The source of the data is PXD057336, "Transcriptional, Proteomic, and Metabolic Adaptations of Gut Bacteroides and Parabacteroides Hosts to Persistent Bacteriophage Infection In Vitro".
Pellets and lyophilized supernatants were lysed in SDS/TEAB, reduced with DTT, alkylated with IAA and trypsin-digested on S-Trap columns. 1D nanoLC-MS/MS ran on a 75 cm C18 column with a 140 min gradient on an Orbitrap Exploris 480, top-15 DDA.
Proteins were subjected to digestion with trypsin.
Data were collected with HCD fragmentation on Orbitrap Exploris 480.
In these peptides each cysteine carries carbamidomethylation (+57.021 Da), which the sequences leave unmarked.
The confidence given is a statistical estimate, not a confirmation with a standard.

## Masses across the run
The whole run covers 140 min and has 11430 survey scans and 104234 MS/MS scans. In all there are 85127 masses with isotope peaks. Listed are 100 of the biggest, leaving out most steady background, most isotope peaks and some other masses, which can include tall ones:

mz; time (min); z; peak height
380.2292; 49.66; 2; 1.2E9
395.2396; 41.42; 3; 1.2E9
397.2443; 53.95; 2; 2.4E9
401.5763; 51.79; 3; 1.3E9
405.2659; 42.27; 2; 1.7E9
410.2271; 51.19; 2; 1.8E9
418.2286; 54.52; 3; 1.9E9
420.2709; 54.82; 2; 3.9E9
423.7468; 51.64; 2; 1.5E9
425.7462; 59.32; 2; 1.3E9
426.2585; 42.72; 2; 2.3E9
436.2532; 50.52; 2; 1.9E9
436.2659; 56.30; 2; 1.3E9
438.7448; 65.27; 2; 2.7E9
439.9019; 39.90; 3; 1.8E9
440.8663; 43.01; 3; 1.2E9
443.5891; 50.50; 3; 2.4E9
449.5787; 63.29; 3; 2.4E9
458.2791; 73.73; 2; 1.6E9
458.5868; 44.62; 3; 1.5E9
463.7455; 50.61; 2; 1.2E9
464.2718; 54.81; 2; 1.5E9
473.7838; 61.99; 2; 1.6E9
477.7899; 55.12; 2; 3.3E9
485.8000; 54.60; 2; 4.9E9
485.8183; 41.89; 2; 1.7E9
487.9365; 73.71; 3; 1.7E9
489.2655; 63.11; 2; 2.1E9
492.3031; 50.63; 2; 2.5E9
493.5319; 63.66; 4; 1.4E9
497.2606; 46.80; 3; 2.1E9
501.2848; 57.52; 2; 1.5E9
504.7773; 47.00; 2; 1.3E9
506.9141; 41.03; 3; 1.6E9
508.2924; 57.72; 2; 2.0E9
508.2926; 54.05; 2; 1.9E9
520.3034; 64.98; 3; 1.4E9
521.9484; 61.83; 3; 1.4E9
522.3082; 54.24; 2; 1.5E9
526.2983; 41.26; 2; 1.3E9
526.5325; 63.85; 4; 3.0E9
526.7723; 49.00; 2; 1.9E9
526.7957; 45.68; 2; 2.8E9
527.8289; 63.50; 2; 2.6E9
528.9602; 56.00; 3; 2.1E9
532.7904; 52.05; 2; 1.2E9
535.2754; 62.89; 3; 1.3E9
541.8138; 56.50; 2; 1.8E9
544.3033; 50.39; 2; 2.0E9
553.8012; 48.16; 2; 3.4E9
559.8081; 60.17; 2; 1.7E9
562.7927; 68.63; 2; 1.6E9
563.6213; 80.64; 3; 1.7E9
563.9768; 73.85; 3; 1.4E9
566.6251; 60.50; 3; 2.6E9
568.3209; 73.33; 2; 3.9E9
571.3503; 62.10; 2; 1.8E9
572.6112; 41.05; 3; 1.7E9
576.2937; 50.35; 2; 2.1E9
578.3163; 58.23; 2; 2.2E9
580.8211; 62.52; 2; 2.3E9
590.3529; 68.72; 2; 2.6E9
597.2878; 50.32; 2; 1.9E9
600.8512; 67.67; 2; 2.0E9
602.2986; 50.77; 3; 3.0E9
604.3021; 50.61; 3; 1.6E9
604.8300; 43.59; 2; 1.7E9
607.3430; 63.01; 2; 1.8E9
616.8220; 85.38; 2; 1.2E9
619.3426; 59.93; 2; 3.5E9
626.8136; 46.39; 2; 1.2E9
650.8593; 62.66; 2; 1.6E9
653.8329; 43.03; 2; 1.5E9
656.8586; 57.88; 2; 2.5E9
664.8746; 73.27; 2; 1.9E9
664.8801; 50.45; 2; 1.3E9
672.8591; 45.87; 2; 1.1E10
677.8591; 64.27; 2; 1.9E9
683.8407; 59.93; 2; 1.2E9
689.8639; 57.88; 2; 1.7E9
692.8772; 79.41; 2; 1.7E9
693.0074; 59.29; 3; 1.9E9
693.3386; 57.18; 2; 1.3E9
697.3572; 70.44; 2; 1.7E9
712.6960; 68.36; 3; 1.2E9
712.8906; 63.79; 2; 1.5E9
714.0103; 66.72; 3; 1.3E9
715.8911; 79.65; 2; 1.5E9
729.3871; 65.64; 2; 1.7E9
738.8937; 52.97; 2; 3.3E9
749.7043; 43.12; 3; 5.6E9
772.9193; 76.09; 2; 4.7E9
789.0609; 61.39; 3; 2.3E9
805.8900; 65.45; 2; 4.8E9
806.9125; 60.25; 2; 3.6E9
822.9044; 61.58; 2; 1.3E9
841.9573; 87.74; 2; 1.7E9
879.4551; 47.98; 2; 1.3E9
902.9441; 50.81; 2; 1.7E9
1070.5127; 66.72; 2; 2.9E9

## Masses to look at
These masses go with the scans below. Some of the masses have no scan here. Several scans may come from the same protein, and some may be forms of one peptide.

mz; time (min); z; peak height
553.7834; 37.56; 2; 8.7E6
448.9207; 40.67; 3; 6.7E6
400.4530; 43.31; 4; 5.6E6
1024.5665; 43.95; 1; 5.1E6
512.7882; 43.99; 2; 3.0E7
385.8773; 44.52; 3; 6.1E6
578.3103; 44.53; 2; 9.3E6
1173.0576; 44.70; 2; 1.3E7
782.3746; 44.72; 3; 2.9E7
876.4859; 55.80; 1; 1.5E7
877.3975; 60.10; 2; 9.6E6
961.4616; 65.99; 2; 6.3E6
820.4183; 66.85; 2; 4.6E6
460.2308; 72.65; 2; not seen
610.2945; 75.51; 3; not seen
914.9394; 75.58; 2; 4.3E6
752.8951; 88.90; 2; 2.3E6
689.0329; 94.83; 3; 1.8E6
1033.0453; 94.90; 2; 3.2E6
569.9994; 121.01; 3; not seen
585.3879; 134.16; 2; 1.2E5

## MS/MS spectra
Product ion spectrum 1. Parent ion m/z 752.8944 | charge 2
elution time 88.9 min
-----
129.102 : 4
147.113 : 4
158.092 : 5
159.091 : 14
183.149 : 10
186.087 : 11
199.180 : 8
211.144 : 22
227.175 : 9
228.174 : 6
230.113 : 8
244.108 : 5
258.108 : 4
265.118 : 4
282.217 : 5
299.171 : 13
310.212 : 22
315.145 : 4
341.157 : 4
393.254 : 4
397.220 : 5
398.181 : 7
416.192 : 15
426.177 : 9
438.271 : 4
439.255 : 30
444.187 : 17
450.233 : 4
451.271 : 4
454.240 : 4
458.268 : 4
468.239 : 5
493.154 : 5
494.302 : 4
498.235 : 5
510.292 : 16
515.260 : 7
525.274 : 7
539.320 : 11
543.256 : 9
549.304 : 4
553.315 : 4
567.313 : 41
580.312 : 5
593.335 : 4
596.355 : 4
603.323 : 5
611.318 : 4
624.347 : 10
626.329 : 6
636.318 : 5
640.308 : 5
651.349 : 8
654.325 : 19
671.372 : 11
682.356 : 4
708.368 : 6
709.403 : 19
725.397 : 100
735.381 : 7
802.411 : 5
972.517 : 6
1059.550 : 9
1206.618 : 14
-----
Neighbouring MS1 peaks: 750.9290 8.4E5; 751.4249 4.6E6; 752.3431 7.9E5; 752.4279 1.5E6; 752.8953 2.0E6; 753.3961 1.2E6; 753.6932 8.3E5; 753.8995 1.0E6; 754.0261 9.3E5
First choice: NAIFSGLMPDQIAK (highly likely, 90%)
Source protein: Alkaline phosphatase synthesis transcriptional regulatory protein PhoP (phoP, A0A6N2VLU1, Bacteroides intestinalis)
Peak labels: 147.113 (y1), 671.372 (y6), 802.411 (y7), 972.517 (y9), 1059.550 (y10), 1206.618 (y11), 186.087 (b2), 299.171 (b3), 129.102 (y1-H2O), 651.349 (y12-H2O^2+), 515.260 (b5-H2O), 158.092 (a2)

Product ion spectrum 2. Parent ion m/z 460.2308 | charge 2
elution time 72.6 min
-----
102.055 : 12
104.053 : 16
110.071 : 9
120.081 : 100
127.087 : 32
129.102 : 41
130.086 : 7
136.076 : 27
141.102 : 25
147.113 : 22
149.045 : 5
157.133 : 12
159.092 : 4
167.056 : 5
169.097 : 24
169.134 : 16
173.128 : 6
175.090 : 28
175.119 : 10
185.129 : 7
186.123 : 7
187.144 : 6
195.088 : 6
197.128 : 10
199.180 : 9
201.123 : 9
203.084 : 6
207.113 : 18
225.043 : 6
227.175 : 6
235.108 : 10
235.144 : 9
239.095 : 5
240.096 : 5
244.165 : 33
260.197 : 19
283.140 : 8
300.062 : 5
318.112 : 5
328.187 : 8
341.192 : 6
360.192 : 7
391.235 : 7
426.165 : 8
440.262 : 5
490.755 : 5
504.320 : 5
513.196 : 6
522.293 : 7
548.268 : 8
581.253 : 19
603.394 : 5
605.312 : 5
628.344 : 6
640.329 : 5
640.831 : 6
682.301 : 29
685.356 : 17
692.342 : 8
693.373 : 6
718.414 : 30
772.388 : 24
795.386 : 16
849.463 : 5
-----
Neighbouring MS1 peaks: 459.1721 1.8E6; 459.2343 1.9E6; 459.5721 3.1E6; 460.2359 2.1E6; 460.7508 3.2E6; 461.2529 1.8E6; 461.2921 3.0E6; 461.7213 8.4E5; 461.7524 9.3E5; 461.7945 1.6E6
First choice: FSYFDIK (almost certain, 99%)
Source protein: Protein BatD (DWX27_05495, A0A3E4L110, Bacteroides intestinalis)
Peak labels: 147.113 (y1), 260.197 (y2), 522.293 (y4), 685.356 (y5), 772.388 (y6), 235.108 (b2), 129.102 (y1-H2O), 130.086 (y1-NH3), 207.113 (a2), 426.165 (YFD internal), 513.196 (SYFD internal), 120.081 (imm F), 136.076 (imm Y)
Looks chimeric with: AMDVLFPK [z=2] - 203.084 (b2), 244.165 (y2), 318.112 (b3), 391.235 (y3), 504.320 (y4), 718.414 (y6)

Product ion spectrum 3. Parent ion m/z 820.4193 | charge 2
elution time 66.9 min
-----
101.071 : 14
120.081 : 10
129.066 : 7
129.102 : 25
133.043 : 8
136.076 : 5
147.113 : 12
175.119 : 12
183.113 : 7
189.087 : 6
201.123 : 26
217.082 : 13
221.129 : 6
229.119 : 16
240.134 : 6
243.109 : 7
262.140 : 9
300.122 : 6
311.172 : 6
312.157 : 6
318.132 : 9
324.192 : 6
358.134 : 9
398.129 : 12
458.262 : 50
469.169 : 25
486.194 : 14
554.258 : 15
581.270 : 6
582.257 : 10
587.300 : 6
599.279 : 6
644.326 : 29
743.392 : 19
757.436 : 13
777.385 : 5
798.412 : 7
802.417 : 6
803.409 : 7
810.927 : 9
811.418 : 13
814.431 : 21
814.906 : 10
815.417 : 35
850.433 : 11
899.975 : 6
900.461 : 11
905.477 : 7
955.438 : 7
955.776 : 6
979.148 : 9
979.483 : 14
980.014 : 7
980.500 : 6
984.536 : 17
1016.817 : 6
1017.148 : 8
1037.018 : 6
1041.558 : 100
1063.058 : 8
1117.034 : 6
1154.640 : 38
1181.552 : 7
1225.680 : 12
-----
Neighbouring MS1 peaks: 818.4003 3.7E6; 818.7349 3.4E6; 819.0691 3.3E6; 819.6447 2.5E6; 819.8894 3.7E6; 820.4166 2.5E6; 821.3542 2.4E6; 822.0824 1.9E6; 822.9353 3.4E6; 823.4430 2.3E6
First choice: GADGNAIGGLAVGEPVDK (almost certain, 99%)
Source protein: Queuine tRNA-ribosyltransferase (tgt, A0A6N2XMN1, Bacteroides intestinalis)
Peak labels: 147.113 (y1), 262.140 (y2), 458.262 (y4), 587.300 (y5), 644.326 (y6), 743.392 (y7), 814.431 (y8), 984.536 (y10), 1041.558 (y11), 1154.640 (y12), 1225.680 (y13), 129.066 (b2), 486.194 (b6), 599.279 (b7), 129.102 (y1-H2O), 398.129 (b5-NH3), 469.169 (b6-NH3), 581.270 (b7-H2O), 582.257 (b7-NH3), 979.483 (b12-NH3), 101.071 (a2), 811.418 (parent-H2O^2+), 243.109 (GNA internal), 312.157 (PVD internal), 358.134 (ADGN internal)

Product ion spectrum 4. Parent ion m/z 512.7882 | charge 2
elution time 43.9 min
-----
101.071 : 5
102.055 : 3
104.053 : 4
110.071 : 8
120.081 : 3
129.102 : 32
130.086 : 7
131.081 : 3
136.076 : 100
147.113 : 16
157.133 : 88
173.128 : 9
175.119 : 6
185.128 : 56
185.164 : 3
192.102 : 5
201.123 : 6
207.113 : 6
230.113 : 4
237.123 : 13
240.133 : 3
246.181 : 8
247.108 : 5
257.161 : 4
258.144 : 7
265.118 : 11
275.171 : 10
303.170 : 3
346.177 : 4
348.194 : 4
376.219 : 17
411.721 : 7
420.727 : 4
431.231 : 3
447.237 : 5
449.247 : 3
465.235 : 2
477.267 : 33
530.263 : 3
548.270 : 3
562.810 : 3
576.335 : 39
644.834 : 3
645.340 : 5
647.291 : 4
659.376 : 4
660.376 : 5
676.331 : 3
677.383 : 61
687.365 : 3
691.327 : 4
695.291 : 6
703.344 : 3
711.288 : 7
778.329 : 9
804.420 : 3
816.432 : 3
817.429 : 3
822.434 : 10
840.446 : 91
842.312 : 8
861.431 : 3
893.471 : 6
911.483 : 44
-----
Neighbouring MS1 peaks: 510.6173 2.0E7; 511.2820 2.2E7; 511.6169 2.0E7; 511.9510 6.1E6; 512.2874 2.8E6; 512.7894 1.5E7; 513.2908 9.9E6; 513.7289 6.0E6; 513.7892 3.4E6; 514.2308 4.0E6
First choice: LAYTVTTQK (almost certain, 99%)
Source protein: Protein BatD (DWX27_05495, A0A3E4L110, Bacteroides intestinalis)
Peak labels: 147.113 (y1), 275.171 (y2), 376.219 (y3), 477.267 (y4), 576.335 (y5), 677.383 (y6), 840.446 (y7), 420.727 (y7^2+), 911.483 (y8), 185.128 (b2), 348.194 (b3), 129.102 (y1-H2O), 130.086 (y1-NH3), 257.161 (y2-H2O), 258.144 (y2-NH3), 659.376 (y6-H2O), 822.434 (y7-H2O), 411.721 (y7-H2O^2+), 893.471 (y8-H2O), 447.237 (y8-H2O^2+), 431.231 (b4-H2O), 861.431 (b8-NH3), 157.133 (a2), 173.128 (TV-CO internal), 201.123 (TV internal), 230.113 (TQ internal), 237.123 (YT-CO internal), 247.108 (YT-H2O internal), 265.118 (YT internal), 465.235 (YTVT internal), 101.071 (imm Q), 136.076 (imm Y)

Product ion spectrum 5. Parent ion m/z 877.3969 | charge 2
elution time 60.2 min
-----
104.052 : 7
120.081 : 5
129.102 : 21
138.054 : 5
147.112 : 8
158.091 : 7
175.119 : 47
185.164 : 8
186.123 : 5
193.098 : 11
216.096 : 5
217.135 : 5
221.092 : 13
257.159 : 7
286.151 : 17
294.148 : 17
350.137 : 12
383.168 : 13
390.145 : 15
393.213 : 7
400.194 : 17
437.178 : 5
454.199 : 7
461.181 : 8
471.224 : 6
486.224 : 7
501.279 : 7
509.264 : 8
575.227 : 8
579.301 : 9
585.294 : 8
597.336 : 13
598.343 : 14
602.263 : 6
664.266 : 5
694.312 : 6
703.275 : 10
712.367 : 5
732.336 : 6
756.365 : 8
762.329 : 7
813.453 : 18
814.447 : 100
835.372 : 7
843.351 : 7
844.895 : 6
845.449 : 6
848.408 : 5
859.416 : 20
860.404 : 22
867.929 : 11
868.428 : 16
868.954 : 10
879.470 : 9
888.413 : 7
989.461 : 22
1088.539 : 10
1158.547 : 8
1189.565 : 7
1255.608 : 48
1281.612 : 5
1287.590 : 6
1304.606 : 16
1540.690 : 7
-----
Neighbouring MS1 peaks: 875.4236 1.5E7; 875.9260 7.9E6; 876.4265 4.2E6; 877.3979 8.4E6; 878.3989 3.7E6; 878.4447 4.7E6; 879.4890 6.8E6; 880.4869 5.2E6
First choice: GYEVDTVTNGQDALDR isolated at M+1 (highly likely, 90%)
Source protein: Alkaline phosphatase synthesis transcriptional regulatory protein PhoP (phoP, A0A6N2VLU1, Bacteroides intestinalis)
Peak labels: 175.119 (y1), 888.413 (y8), 989.461 (y9), 1088.539 (y10), 1189.565 (y11), 1304.606 (y12), 848.408 (y15^2+), 221.092 (b2), 350.137 (b3), 158.091 (y1-NH3), 756.365 (y7-H2O), 486.224 (y9-H2O^2+), 1287.590 (y12-NH3), 193.098 (a2)

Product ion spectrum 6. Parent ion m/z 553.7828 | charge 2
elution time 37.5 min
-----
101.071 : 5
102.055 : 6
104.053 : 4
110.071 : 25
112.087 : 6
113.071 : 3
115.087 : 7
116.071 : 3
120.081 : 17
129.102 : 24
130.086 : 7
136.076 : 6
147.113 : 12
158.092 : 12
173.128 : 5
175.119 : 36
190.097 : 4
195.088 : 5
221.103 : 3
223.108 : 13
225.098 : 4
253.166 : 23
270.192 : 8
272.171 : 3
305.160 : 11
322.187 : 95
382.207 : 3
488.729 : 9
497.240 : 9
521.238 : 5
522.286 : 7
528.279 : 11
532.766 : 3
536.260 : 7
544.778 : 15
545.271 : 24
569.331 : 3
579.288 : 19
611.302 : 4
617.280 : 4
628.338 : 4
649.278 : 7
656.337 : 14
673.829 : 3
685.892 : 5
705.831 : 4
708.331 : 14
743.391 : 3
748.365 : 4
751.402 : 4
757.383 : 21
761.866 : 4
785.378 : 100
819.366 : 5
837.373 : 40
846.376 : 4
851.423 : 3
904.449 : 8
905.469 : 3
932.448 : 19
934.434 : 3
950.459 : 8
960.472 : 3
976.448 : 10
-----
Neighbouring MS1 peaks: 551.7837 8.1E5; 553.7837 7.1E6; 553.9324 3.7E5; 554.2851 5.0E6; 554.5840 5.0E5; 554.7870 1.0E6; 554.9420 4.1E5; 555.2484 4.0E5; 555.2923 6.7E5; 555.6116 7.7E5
First choice: LREEGAEFR (almost certain, 99%)
Source protein: Queuine tRNA-ribosyltransferase (tgt, A0A6N2XMN1, Bacteroides intestinalis)
Peak labels: 175.119 (y1), 322.187 (y2), 579.288 (y5), 708.331 (y6), 837.373 (y7), 497.240 (y8^2+), 270.192 (b2), 528.279 (b4), 656.337 (b6), 785.378 (b7), 932.448 (b8), 158.092 (y1-NH3), 305.160 (y2-NH3), 819.366 (y7-H2O), 976.448 (y8-NH3), 488.729 (y8-NH3^2+), 253.166 (b2-NH3), 382.207 (b3-NH3), 628.338 (a6), 757.383 (a7), 904.449 (a8), 544.778 (parent-H2O^2+), 545.271 (parent-NH3^2+), 102.055 (imm E), 112.087 (imm R-NH3), 120.081 (imm F)

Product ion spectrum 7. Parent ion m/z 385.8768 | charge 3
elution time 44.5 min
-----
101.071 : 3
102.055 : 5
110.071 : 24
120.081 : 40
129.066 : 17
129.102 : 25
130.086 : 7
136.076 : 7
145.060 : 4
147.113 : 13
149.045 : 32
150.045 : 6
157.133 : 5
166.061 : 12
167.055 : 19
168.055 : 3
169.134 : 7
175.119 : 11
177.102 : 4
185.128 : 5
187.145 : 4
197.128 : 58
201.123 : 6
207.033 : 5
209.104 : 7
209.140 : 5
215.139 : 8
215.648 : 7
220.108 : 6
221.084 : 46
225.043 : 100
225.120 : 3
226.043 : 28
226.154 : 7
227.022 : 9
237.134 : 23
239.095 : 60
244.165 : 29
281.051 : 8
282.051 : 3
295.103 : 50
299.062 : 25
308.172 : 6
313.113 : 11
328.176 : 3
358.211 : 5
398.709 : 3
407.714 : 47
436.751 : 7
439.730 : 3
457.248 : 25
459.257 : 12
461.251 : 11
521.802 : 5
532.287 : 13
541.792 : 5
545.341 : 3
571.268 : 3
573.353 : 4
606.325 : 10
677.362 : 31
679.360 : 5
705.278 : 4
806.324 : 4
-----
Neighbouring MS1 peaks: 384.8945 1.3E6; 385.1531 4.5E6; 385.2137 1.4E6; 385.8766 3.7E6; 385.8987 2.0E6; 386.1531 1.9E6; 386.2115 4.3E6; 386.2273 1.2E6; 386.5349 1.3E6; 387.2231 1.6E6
First choice: EIVHAFTNPK (almost certain, 99%)
Source protein: Glycosyltransferase family 2 protein (DWX27_20870, A0A3E4KRN8, Bacteroides intestinalis)
Peak labels: 147.113 (y1), 244.165 (y2), 358.211 (y3), 459.257 (y4), 606.325 (y5), 677.362 (y6), 407.714 (y7^2+), 457.248 (y8^2+), 129.102 (y1-H2O), 130.086 (y1-NH3), 226.154 (y2-H2O), 398.709 (y7-H2O^2+), 225.120 (b2-H2O), 461.251 (b4-H2O), 532.287 (b5-H2O), 679.360 (b6-H2O), 102.055 (a1), 215.139 (a2), 308.172 (VHA internal), 110.071 (imm H), 120.081 (imm F)

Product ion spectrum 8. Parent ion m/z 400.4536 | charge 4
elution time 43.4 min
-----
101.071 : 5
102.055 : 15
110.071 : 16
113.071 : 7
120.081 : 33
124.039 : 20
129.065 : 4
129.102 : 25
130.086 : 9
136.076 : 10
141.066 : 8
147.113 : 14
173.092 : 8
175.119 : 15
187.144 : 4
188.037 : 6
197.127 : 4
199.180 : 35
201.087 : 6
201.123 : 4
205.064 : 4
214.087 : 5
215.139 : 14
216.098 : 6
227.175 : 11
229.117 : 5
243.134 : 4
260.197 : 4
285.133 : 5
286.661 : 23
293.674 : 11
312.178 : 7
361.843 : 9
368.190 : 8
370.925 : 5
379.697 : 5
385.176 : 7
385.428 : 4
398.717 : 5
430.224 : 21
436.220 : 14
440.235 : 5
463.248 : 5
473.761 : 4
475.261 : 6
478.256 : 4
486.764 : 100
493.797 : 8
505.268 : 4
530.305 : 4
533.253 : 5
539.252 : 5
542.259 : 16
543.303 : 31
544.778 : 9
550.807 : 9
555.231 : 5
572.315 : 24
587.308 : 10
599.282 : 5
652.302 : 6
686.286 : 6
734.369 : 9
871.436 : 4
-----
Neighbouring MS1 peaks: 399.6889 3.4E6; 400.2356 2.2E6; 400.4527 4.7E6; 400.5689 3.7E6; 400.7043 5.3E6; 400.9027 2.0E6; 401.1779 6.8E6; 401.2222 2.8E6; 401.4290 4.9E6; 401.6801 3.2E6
First choice: GFHSQEVELPGDRK (highly likely, 90%)
Source protein: Protein BatD (DWX27_05495, A0A3E4L110, Bacteroides intestinalis)
Peak labels: 147.113 (y1), 475.261 (y4), 572.315 (y5), 286.661 (y5^2+), 686.286 (b6), 129.102 (y1-H2O), 130.086 (y1-NH3), 398.717 (y7-H2O^2+), 101.071 (imm Q), 102.055 (imm E), 110.071 (imm H), 120.081 (imm F)
Looks chimeric with: GM[Oxidation]AENPDHFFQHR [z=4] - 175.119 (y1), 205.064 (b2), 312.178 (y2), 440.235 (y3), 587.308 (y4), 734.369 (y5), 871.436 (y6)

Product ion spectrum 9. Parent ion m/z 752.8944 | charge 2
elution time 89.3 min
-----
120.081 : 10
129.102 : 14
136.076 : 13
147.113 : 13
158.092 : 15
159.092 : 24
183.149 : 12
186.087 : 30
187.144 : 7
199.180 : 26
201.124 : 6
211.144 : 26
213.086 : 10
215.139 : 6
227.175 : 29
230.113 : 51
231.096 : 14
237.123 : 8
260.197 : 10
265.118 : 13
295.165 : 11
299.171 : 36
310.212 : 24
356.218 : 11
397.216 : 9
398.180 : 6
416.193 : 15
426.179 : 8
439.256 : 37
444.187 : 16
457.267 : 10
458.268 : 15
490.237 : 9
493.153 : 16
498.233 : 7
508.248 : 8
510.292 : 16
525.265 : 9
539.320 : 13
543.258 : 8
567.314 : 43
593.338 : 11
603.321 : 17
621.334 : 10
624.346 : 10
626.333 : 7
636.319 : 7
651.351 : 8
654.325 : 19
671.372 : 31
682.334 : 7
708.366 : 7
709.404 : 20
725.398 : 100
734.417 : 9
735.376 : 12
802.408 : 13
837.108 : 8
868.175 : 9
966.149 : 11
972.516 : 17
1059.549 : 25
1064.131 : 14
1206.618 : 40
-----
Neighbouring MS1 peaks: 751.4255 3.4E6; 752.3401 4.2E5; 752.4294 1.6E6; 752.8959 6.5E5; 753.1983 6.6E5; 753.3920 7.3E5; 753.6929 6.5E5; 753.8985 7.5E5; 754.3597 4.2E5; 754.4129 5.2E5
The same precursor as scan 1 and at about the same time. Shared peaks include scan 1's b2, b3, y1, y6, y7, y9, y10 and y11.
First choice: NAIFSGLMPDQIAK (almost certain, 99%)
Source protein: Alkaline phosphatase synthesis transcriptional regulatory protein PhoP (phoP, A0A6N2VLU1, Bacteroides intestinalis)
Peak labels: 147.113 (y1), 671.372 (y6), 802.408 (y7), 972.516 (y9), 1059.549 (y10), 1206.618 (y11), 186.087 (b2), 299.171 (b3), 129.102 (y1-H2O), 201.124 (y2-NH3), 651.351 (y12-H2O^2+), 158.092 (a2), 525.265 (PDQIA internal), 120.081 (imm F)

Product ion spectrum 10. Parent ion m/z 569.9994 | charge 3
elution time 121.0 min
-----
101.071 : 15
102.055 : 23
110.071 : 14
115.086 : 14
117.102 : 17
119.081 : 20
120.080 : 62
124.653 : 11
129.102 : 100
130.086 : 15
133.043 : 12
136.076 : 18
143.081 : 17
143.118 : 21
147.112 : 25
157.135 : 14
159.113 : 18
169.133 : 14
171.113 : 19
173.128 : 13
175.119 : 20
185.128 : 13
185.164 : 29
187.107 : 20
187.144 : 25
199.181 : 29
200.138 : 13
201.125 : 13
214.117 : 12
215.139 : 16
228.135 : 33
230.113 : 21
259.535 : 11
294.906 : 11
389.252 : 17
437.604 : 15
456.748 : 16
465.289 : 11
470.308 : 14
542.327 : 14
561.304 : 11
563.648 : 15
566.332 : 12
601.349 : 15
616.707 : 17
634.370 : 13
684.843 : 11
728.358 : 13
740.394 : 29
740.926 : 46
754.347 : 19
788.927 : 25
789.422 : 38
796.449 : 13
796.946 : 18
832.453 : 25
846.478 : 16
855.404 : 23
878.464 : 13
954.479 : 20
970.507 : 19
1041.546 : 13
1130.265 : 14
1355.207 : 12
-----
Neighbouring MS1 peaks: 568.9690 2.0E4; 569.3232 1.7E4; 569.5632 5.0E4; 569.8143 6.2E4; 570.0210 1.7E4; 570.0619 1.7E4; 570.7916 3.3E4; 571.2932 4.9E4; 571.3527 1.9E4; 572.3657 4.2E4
First choice: unassigned

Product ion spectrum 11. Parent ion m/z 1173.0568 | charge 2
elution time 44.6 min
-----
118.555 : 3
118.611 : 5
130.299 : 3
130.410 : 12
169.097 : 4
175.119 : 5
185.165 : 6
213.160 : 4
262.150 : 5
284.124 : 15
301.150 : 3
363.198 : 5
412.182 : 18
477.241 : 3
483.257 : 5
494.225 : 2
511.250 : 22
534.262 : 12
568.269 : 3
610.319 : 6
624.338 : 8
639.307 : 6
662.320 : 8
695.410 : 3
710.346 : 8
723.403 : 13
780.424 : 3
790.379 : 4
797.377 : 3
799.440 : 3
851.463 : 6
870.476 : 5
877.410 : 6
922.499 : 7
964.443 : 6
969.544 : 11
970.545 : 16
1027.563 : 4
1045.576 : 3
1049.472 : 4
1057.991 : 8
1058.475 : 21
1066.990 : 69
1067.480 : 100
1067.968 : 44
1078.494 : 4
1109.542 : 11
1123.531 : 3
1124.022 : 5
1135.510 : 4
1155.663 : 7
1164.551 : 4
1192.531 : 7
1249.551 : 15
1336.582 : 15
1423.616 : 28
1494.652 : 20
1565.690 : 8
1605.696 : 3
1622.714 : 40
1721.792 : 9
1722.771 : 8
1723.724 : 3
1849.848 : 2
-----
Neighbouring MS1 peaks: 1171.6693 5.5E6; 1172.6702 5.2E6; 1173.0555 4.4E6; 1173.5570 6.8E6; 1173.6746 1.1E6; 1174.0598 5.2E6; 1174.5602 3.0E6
First choice: VLPADQVGAASSGGGNSSQQGNTSR (almost certain, 99%)
Source protein: Protein BatD (DWX27_05495, A0A3E4L110, Bacteroides intestinalis)
Peak labels: 175.119 (y1), 262.150 (y2), 363.198 (y3), 477.241 (y4), 534.262 (y5), 662.320 (y6), 790.379 (y7), 877.410 (y8), 964.443 (y9), 1078.494 (y10), 1135.510 (y11), 1192.531 (y12), 1249.551 (y13), 1336.582 (y14), 1423.616 (y15), 1494.652 (y16), 1565.690 (y17), 1622.714 (y18), 1721.792 (y19), 1849.848 (y20), 1066.990 (y23^2+), 1123.531 (y24^2+), 213.160 (b2), 624.338 (b6), 723.403 (b7), 780.424 (b8), 851.463 (b9), 922.499 (b10), 1605.696 (y18-NH3), 1058.475 (y23-NH3^2+), 185.165 (a2), 695.410 (a7), 1164.551 (parent-NH3^2+), 169.097 (PA internal), 284.124 (PAD internal), 412.182 (PADQ internal), 511.250 (PADQV internal), 568.269 (PADQVG internal), 1124.022 (y24^2+ iso1)

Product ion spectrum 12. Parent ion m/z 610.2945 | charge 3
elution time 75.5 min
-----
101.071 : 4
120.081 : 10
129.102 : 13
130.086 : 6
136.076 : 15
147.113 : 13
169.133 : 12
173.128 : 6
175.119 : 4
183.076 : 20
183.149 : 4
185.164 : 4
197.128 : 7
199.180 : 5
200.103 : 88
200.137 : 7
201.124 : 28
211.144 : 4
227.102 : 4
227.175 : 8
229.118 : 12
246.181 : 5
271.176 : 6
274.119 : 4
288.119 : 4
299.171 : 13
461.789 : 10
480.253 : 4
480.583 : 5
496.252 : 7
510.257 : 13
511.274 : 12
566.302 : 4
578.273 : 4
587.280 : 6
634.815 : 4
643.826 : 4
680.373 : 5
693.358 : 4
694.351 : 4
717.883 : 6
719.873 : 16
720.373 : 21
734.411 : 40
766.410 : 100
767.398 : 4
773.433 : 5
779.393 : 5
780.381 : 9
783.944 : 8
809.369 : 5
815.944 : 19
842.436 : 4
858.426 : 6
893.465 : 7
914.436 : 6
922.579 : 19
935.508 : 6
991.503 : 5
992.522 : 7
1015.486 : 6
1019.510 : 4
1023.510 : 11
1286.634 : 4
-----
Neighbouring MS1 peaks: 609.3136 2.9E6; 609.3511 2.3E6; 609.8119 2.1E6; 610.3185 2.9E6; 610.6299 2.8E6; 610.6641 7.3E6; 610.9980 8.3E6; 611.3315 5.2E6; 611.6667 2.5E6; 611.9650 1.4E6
First choice: DIVSEAAQTGYQQSFGK (highly likely, 90%)
Source protein: Alkaline phosphatase synthesis transcriptional regulatory protein PhoP (phoP, A0A6N2VLU1, Bacteroides intestinalis)
Peak labels: 147.113 (y1), 694.351 (y6), 914.436 (y8), 1015.486 (y9), 229.118 (b2), 129.102 (y1-H2O), 130.086 (y1-NH3), 201.124 (a2), 101.071 (imm Q), 120.081 (imm F), 136.076 (imm Y)

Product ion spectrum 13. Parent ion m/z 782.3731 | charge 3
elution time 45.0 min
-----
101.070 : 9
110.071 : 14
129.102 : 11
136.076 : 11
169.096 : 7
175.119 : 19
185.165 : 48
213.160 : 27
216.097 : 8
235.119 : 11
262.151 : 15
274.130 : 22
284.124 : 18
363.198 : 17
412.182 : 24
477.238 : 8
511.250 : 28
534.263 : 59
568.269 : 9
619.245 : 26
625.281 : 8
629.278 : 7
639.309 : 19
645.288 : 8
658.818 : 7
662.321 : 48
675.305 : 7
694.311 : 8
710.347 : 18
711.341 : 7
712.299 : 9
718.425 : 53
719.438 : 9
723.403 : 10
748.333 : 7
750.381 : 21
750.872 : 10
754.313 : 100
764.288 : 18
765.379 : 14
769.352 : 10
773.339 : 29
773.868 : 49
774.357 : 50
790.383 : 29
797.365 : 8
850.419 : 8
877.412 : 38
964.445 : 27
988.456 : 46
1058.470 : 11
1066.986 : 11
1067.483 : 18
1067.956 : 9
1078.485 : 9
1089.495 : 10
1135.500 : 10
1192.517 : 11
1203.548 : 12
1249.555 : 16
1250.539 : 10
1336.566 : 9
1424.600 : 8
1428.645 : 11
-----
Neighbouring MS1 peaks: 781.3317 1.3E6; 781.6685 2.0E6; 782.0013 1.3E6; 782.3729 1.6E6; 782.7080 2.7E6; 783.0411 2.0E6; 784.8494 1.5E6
Same neutral mass as scan 11, at another charge and at about the same time. Recurring here: that scan's y8, y9, y10, y11, y12, y13, y14 and y23^2+.
First choice: VLPADQVGAASSGGGNSSQQGNTSR (almost certain, 99%)
Source protein: Protein BatD (DWX27_05495, A0A3E4L110, Bacteroides intestinalis)
Peak labels: 175.119 (y1), 262.151 (y2), 363.198 (y3), 477.238 (y4), 534.263 (y5), 662.321 (y6), 790.383 (y7), 877.412 (y8), 964.445 (y9), 1078.485 (y10), 1135.500 (y11), 1192.517 (y12), 1249.555 (y13), 625.281 (y13^2+), 1336.566 (y14), 1066.986 (y23^2+), 213.160 (b2), 723.403 (b7), 645.288 (y6-NH3), 1058.470 (y23-NH3^2+), 185.165 (a2), 169.096 (PA internal), 216.097 (SQ internal), 284.124 (PAD internal), 412.182 (PADQ internal), 511.250 (PADQV internal), 568.269 (PADQVG internal), 101.070 (imm Q), 1067.483 (y23^2+ iso1)

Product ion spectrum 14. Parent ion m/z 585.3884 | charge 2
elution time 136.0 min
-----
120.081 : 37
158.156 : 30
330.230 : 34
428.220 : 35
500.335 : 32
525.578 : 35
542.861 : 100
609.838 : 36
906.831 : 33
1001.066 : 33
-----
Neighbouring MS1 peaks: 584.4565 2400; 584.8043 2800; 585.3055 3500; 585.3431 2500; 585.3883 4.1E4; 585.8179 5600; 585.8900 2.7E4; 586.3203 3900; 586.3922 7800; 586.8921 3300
First choice: not identified

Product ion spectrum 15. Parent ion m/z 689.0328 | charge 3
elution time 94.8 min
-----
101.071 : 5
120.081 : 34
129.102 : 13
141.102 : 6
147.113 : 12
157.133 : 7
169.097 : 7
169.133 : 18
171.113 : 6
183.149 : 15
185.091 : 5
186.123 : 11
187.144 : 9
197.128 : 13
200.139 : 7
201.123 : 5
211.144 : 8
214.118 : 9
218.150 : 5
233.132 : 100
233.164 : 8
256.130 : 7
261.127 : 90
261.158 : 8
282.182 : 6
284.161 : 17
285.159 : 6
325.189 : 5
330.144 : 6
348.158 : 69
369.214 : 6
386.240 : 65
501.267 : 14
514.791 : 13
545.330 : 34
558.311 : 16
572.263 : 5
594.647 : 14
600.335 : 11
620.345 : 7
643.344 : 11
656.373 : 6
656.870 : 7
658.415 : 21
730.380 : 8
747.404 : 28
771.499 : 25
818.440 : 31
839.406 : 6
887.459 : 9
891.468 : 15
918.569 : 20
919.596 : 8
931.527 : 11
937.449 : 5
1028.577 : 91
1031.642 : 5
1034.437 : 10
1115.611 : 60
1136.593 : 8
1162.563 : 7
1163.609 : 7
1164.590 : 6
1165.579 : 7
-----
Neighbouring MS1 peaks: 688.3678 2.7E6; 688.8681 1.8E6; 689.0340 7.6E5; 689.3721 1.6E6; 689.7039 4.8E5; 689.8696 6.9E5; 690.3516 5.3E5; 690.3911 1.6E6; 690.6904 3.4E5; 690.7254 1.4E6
First choice: ASSGTSVSNQDLFILPTISK (highly likely, 90%)
Source protein: Protein BatD (DWX27_05495, A0A3E4L110, Bacteroides intestinalis)
Peak labels: 147.113 (y1), 545.330 (y5), 658.415 (y6), 771.499 (y7), 918.569 (y8), 1031.642 (y9), 1034.437 (b11), 129.102 (y1-H2O), 572.263 (b7-H2O), 101.071 (imm Q), 120.081 (imm F)
Looks chimeric with: M[Oxidation]ISPLAFVDPAAK [z=2] - 218.150 (y2), 261.127 (b2), 348.158 (b3), 386.240 (y4), 501.267 (y5), 600.335 (y6), 747.404 (y7), 818.440 (y8), 931.527 (y9), 1028.577 (y10), 1115.611 (y11)

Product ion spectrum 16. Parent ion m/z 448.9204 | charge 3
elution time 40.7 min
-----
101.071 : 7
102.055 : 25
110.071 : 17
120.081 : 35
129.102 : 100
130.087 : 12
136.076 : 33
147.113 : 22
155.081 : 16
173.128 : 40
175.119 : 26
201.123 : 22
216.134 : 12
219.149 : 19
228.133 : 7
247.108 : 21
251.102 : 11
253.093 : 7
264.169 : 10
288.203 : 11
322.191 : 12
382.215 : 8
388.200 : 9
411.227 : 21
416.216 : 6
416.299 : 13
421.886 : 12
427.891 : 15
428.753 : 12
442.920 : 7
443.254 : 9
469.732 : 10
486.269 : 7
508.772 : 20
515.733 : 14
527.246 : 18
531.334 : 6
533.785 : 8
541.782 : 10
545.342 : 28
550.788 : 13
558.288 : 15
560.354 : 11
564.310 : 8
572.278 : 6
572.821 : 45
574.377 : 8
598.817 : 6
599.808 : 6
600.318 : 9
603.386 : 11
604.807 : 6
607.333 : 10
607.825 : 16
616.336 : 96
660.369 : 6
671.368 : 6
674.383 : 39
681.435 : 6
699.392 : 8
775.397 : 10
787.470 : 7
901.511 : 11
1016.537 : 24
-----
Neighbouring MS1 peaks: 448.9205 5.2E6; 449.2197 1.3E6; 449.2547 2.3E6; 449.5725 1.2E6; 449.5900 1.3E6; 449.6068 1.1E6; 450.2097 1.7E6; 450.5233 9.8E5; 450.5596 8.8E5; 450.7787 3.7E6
First choice: LSKDNIEEKLR (almost certain, 99%)
Source protein: Protein BatD (DWX27_05495, A0A3E4L110, Bacteroides intestinalis)
Peak labels: 175.119 (y1), 288.203 (y2), 416.299 (y3), 545.342 (y4), 674.383 (y5), 787.470 (y6), 901.511 (y7), 1016.537 (y8), 508.772 (y8^2+), 572.821 (y9^2+), 382.215 (y9^3+), 616.336 (y10^2+), 411.227 (y10^3+), 201.123 (b2), 558.288 (b5), 671.368 (b6), 264.169 (y4-H2O^2+), 564.310 (y9-NH3^2+), 607.333 (y10-H2O^2+), 607.825 (y10-NH3^2+), 173.128 (a2), 442.920 (parent-H2O^3+), 216.134 (SK internal), 228.133 (NI internal), 102.055 (imm E), 443.254 (parent-H2O^3+ iso1)

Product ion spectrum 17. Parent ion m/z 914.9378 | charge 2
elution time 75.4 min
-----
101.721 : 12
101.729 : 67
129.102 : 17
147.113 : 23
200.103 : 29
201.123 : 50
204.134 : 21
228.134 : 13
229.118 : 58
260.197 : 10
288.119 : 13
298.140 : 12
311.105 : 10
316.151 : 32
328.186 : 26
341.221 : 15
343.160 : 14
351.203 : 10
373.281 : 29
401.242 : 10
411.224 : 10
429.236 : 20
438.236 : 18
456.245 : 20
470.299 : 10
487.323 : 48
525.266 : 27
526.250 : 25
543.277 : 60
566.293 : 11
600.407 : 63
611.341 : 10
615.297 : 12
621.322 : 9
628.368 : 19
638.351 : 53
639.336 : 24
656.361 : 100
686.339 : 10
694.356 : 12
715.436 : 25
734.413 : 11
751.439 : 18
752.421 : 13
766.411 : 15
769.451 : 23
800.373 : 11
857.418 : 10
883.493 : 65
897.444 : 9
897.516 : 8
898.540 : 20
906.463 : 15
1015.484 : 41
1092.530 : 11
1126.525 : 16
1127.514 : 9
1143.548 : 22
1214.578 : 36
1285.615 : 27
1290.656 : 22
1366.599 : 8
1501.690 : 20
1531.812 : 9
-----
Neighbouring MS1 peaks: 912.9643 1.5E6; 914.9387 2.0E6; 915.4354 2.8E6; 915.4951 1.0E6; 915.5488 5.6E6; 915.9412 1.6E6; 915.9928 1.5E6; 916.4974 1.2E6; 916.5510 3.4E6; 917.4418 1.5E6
Same neutral mass as scan 12, in a different charge state and at about the same time. Shared peaks include scan 12's b2, y1, y6 and y9.
First choice: DIVSEAAQTGYQQSFGK (almost certain, 99%)
Source protein: Alkaline phosphatase synthesis transcriptional regulatory protein PhoP (phoP, A0A6N2VLU1, Bacteroides intestinalis)
Peak labels: 147.113 (y1), 204.134 (y2), 351.203 (y3), 438.236 (y4), 566.293 (y5), 694.356 (y6), 857.418 (y7), 1015.484 (y9), 1143.548 (y10), 1214.578 (y11), 1285.615 (y12), 1501.690 (y14), 229.118 (b2), 328.186 (b3), 615.297 (b6), 686.339 (b7), 129.102 (y1-H2O), 1126.525 (y10-NH3), 526.250 (b5-H2O), 201.123 (a2), 288.119 (SEA internal), 298.140 (VSE-H2O internal), 316.151 (VSE internal), 429.236 (IVSE internal)

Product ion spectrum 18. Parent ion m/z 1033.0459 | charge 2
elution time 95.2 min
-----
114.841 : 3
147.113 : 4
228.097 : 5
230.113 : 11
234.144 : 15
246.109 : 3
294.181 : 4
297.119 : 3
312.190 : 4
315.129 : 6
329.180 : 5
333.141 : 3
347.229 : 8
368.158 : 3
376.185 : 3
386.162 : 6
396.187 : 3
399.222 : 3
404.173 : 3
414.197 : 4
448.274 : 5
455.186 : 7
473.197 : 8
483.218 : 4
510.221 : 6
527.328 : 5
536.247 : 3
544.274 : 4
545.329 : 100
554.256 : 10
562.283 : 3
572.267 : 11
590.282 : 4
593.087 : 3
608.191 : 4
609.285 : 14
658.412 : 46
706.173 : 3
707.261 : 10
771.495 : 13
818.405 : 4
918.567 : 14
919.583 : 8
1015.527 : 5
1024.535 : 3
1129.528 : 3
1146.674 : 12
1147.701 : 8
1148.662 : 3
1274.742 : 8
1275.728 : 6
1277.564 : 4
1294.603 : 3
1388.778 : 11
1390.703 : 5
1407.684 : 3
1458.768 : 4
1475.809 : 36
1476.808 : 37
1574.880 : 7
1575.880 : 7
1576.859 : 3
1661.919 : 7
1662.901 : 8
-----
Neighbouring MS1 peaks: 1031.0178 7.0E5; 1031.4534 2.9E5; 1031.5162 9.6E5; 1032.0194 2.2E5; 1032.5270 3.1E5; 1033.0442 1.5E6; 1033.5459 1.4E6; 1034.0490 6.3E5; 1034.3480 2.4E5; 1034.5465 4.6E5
The same neutral mass as scan 15, in a different charge state and at about the same time. Recurring here: scan 15's y1, y5, y6, y7 and y8.
First choice: ASSGTSVSNQDLFILPTISK (almost certain, 99%)
Source protein: Protein BatD (DWX27_05495, A0A3E4L110, Bacteroides intestinalis)
Peak labels: 147.113 (y1), 234.144 (y2), 347.229 (y3), 448.274 (y4), 545.329 (y5), 658.412 (y6), 771.495 (y7), 918.567 (y8), 1146.674 (y10), 1274.742 (y11), 1388.778 (y12), 1475.809 (y13), 1574.880 (y14), 1661.919 (y15), 246.109 (b3), 404.173 (b5), 590.282 (b7), 1294.603 (b13), 1407.684 (b14), 1458.768 (y13-NH3), 228.097 (b3-H2O), 386.162 (b5-H2O), 473.197 (b6-H2O), 572.267 (b7-H2O), 1129.528 (b12-H2O), 1277.564 (b13-NH3), 376.185 (a5), 562.283 (a7), 1024.535 (parent-NH3^2+), 294.181 (LPT-H2O internal), 312.190 (LPT internal), 333.141 (SSGT internal), 399.222 (PTIS internal), 1476.808 (y13 iso1), 1575.880 (y14 iso1)

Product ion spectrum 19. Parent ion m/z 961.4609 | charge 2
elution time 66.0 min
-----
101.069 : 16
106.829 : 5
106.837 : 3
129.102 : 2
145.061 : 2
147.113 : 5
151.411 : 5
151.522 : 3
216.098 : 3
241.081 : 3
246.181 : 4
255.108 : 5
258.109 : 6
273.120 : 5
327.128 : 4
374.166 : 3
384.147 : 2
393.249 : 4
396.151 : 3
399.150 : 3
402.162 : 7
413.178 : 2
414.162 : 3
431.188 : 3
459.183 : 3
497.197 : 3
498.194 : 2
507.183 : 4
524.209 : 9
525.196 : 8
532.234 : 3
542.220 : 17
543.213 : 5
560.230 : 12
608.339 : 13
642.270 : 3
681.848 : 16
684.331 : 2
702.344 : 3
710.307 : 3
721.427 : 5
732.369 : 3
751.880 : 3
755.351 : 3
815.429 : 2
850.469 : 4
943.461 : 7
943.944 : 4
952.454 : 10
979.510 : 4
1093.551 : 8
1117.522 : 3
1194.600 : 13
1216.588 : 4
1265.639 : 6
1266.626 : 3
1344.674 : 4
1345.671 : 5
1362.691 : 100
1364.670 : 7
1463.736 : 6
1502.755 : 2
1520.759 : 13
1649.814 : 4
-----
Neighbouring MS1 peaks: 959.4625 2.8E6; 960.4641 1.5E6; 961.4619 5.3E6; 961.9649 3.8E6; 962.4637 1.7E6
First choice: GSQEGTPATNEEISQFVK (almost certain, 99%)
Source protein: Glucuronoxylanase XynC (xynC, A0A6N2UZI1, Bacteroides intestinalis)
Peak labels: 147.113 (y1), 246.181 (y2), 393.249 (y3), 608.339 (y5), 721.427 (y6), 850.469 (y7), 979.510 (y8), 1093.551 (y9), 1194.600 (y10), 1265.639 (y11), 1362.691 (y12), 681.848 (y12^2+), 1463.736 (y13), 732.369 (y13^2+), 1520.759 (y14), 1649.814 (y15), 145.061 (b2), 273.120 (b3), 402.162 (b4), 459.183 (b5), 560.230 (b6), 129.102 (y1-H2O), 1344.674 (y12-H2O), 1345.671 (y12-NH3), 1502.755 (y14-H2O), 751.880 (y14-H2O^2+), 255.108 (b3-H2O), 384.147 (b4-H2O), 542.220 (b6-H2O), 710.307 (b8-H2O), 374.166 (a4), 431.188 (a5), 532.234 (a6), 952.454 (parent-H2O^2+), 216.098 (SQ internal), 258.109 (QE internal), 642.270 (PATNEE internal), 101.069 (imm Q)

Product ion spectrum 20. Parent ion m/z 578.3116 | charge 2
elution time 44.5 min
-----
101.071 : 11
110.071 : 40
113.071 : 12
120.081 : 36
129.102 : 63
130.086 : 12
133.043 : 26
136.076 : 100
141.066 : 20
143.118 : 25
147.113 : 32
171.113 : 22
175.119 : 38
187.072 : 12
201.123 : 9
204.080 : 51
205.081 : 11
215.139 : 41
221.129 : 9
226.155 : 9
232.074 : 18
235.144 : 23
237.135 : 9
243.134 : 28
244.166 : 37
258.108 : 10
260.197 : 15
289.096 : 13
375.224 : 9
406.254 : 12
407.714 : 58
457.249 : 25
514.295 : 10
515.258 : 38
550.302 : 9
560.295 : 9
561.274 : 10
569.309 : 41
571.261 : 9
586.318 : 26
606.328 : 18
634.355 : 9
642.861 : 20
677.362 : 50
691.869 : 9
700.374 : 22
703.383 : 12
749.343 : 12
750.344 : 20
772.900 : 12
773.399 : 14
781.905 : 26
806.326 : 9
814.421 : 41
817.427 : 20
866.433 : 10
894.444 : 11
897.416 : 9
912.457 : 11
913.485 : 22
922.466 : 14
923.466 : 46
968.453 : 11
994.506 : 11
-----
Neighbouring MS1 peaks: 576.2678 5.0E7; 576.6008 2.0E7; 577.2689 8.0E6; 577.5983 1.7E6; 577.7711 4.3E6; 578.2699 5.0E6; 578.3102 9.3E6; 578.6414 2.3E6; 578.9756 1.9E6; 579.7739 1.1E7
Same neutral mass as scan 7, in a different charge state and at about the same time. Recurring here: scan 7's y1, y2, y5, y6, y7^2+ and y8^2+.
First choice: EIVHAFTNPK (almost certain, 99%)
Source protein: Glycosyltransferase family 2 protein (DWX27_20870, A0A3E4KRN8, Bacteroides intestinalis)
Peak labels: 147.113 (y1), 244.166 (y2), 606.328 (y5), 677.362 (y6), 814.421 (y7), 407.714 (y7^2+), 913.485 (y8), 457.249 (y8^2+), 243.134 (b2), 550.302 (b5), 912.457 (b8), 129.102 (y1-H2O), 130.086 (y1-NH3), 226.155 (y2-H2O), 894.444 (b8-H2O), 215.139 (a2), 569.309 (parent-H2O^2+), 110.071 (imm H), 120.081 (imm F)

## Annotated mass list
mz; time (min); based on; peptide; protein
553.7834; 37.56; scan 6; LREEGAEFR; tgt
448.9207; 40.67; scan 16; LSKDNIEEKLR; Protein BatD (A0A3E4L110)
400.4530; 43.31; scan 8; GFHSQEVELPGDRK; Protein BatD (A0A3E4L110)
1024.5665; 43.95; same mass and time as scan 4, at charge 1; LAYTVTTQK; Protein BatD (A0A3E4L110)
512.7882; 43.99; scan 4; LAYTVTTQK; Protein BatD (A0A3E4L110)
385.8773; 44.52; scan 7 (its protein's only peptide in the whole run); EIVHAFTNPK; Glycosyltransferase family 2 protein (A0A3E4KRN8) (rests on one peptide)
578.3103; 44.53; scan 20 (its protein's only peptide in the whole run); EIVHAFTNPK; Glycosyltransferase family 2 protein (A0A3E4KRN8) (rests on one peptide)
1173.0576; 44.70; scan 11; VLPADQVGAASSGGGNSSQQGNTSR; Protein BatD (A0A3E4L110)
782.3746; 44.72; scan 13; VLPADQVGAASSGGGNSSQQGNTSR; Protein BatD (A0A3E4L110)
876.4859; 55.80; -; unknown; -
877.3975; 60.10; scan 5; GYEVDTVTNGQDALDR isolated at M+1; phoP
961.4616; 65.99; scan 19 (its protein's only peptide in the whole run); GSQEGTPATNEEISQFVK; xynC (rests on one peptide)
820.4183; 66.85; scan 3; GADGNAIGGLAVGEPVDK; tgt
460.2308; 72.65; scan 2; FSYFDIK; Protein BatD (A0A3E4L110)
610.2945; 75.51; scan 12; DIVSEAAQTGYQQSFGK; phoP
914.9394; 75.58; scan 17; DIVSEAAQTGYQQSFGK; phoP
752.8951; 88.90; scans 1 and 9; NAIFSGLMPDQIAK; phoP
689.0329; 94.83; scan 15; ASSGTSVSNQDLFILPTISK; Protein BatD (A0A3E4L110)
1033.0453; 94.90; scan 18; ASSGTSVSNQDLFILPTISK; Protein BatD (A0A3E4L110)
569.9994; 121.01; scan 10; unknown; -
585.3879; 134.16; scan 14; unknown; -

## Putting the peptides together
- Scans 1, 5, 9, 12 and 17: 3 peptides of Alkaline phosphatase synthesis transcriptional regulatory protein PhoP (phoP, A0A6N2VLU1, Bacteroides intestinalis). These scans cover residues 27-42, 123-139 and 276-289 of its 519 residues.
- Scans 2, 4, 8, 11, 13, 15, 16 and 18: 6 peptides of Protein BatD (DWX27_05495, A0A3E4L110, Bacteroides intestinalis). These scans cover residues 42-50, 126-170, 204-217, 397-403 and 551-561 of its 614 residues.
- Scans 3 and 6: 2 peptides of Queuine tRNA-ribosyltransferase (tgt, A0A6N2XMN1, Bacteroides intestinalis). These scans cover residues 107-115 and 213-230 of its 376 residues.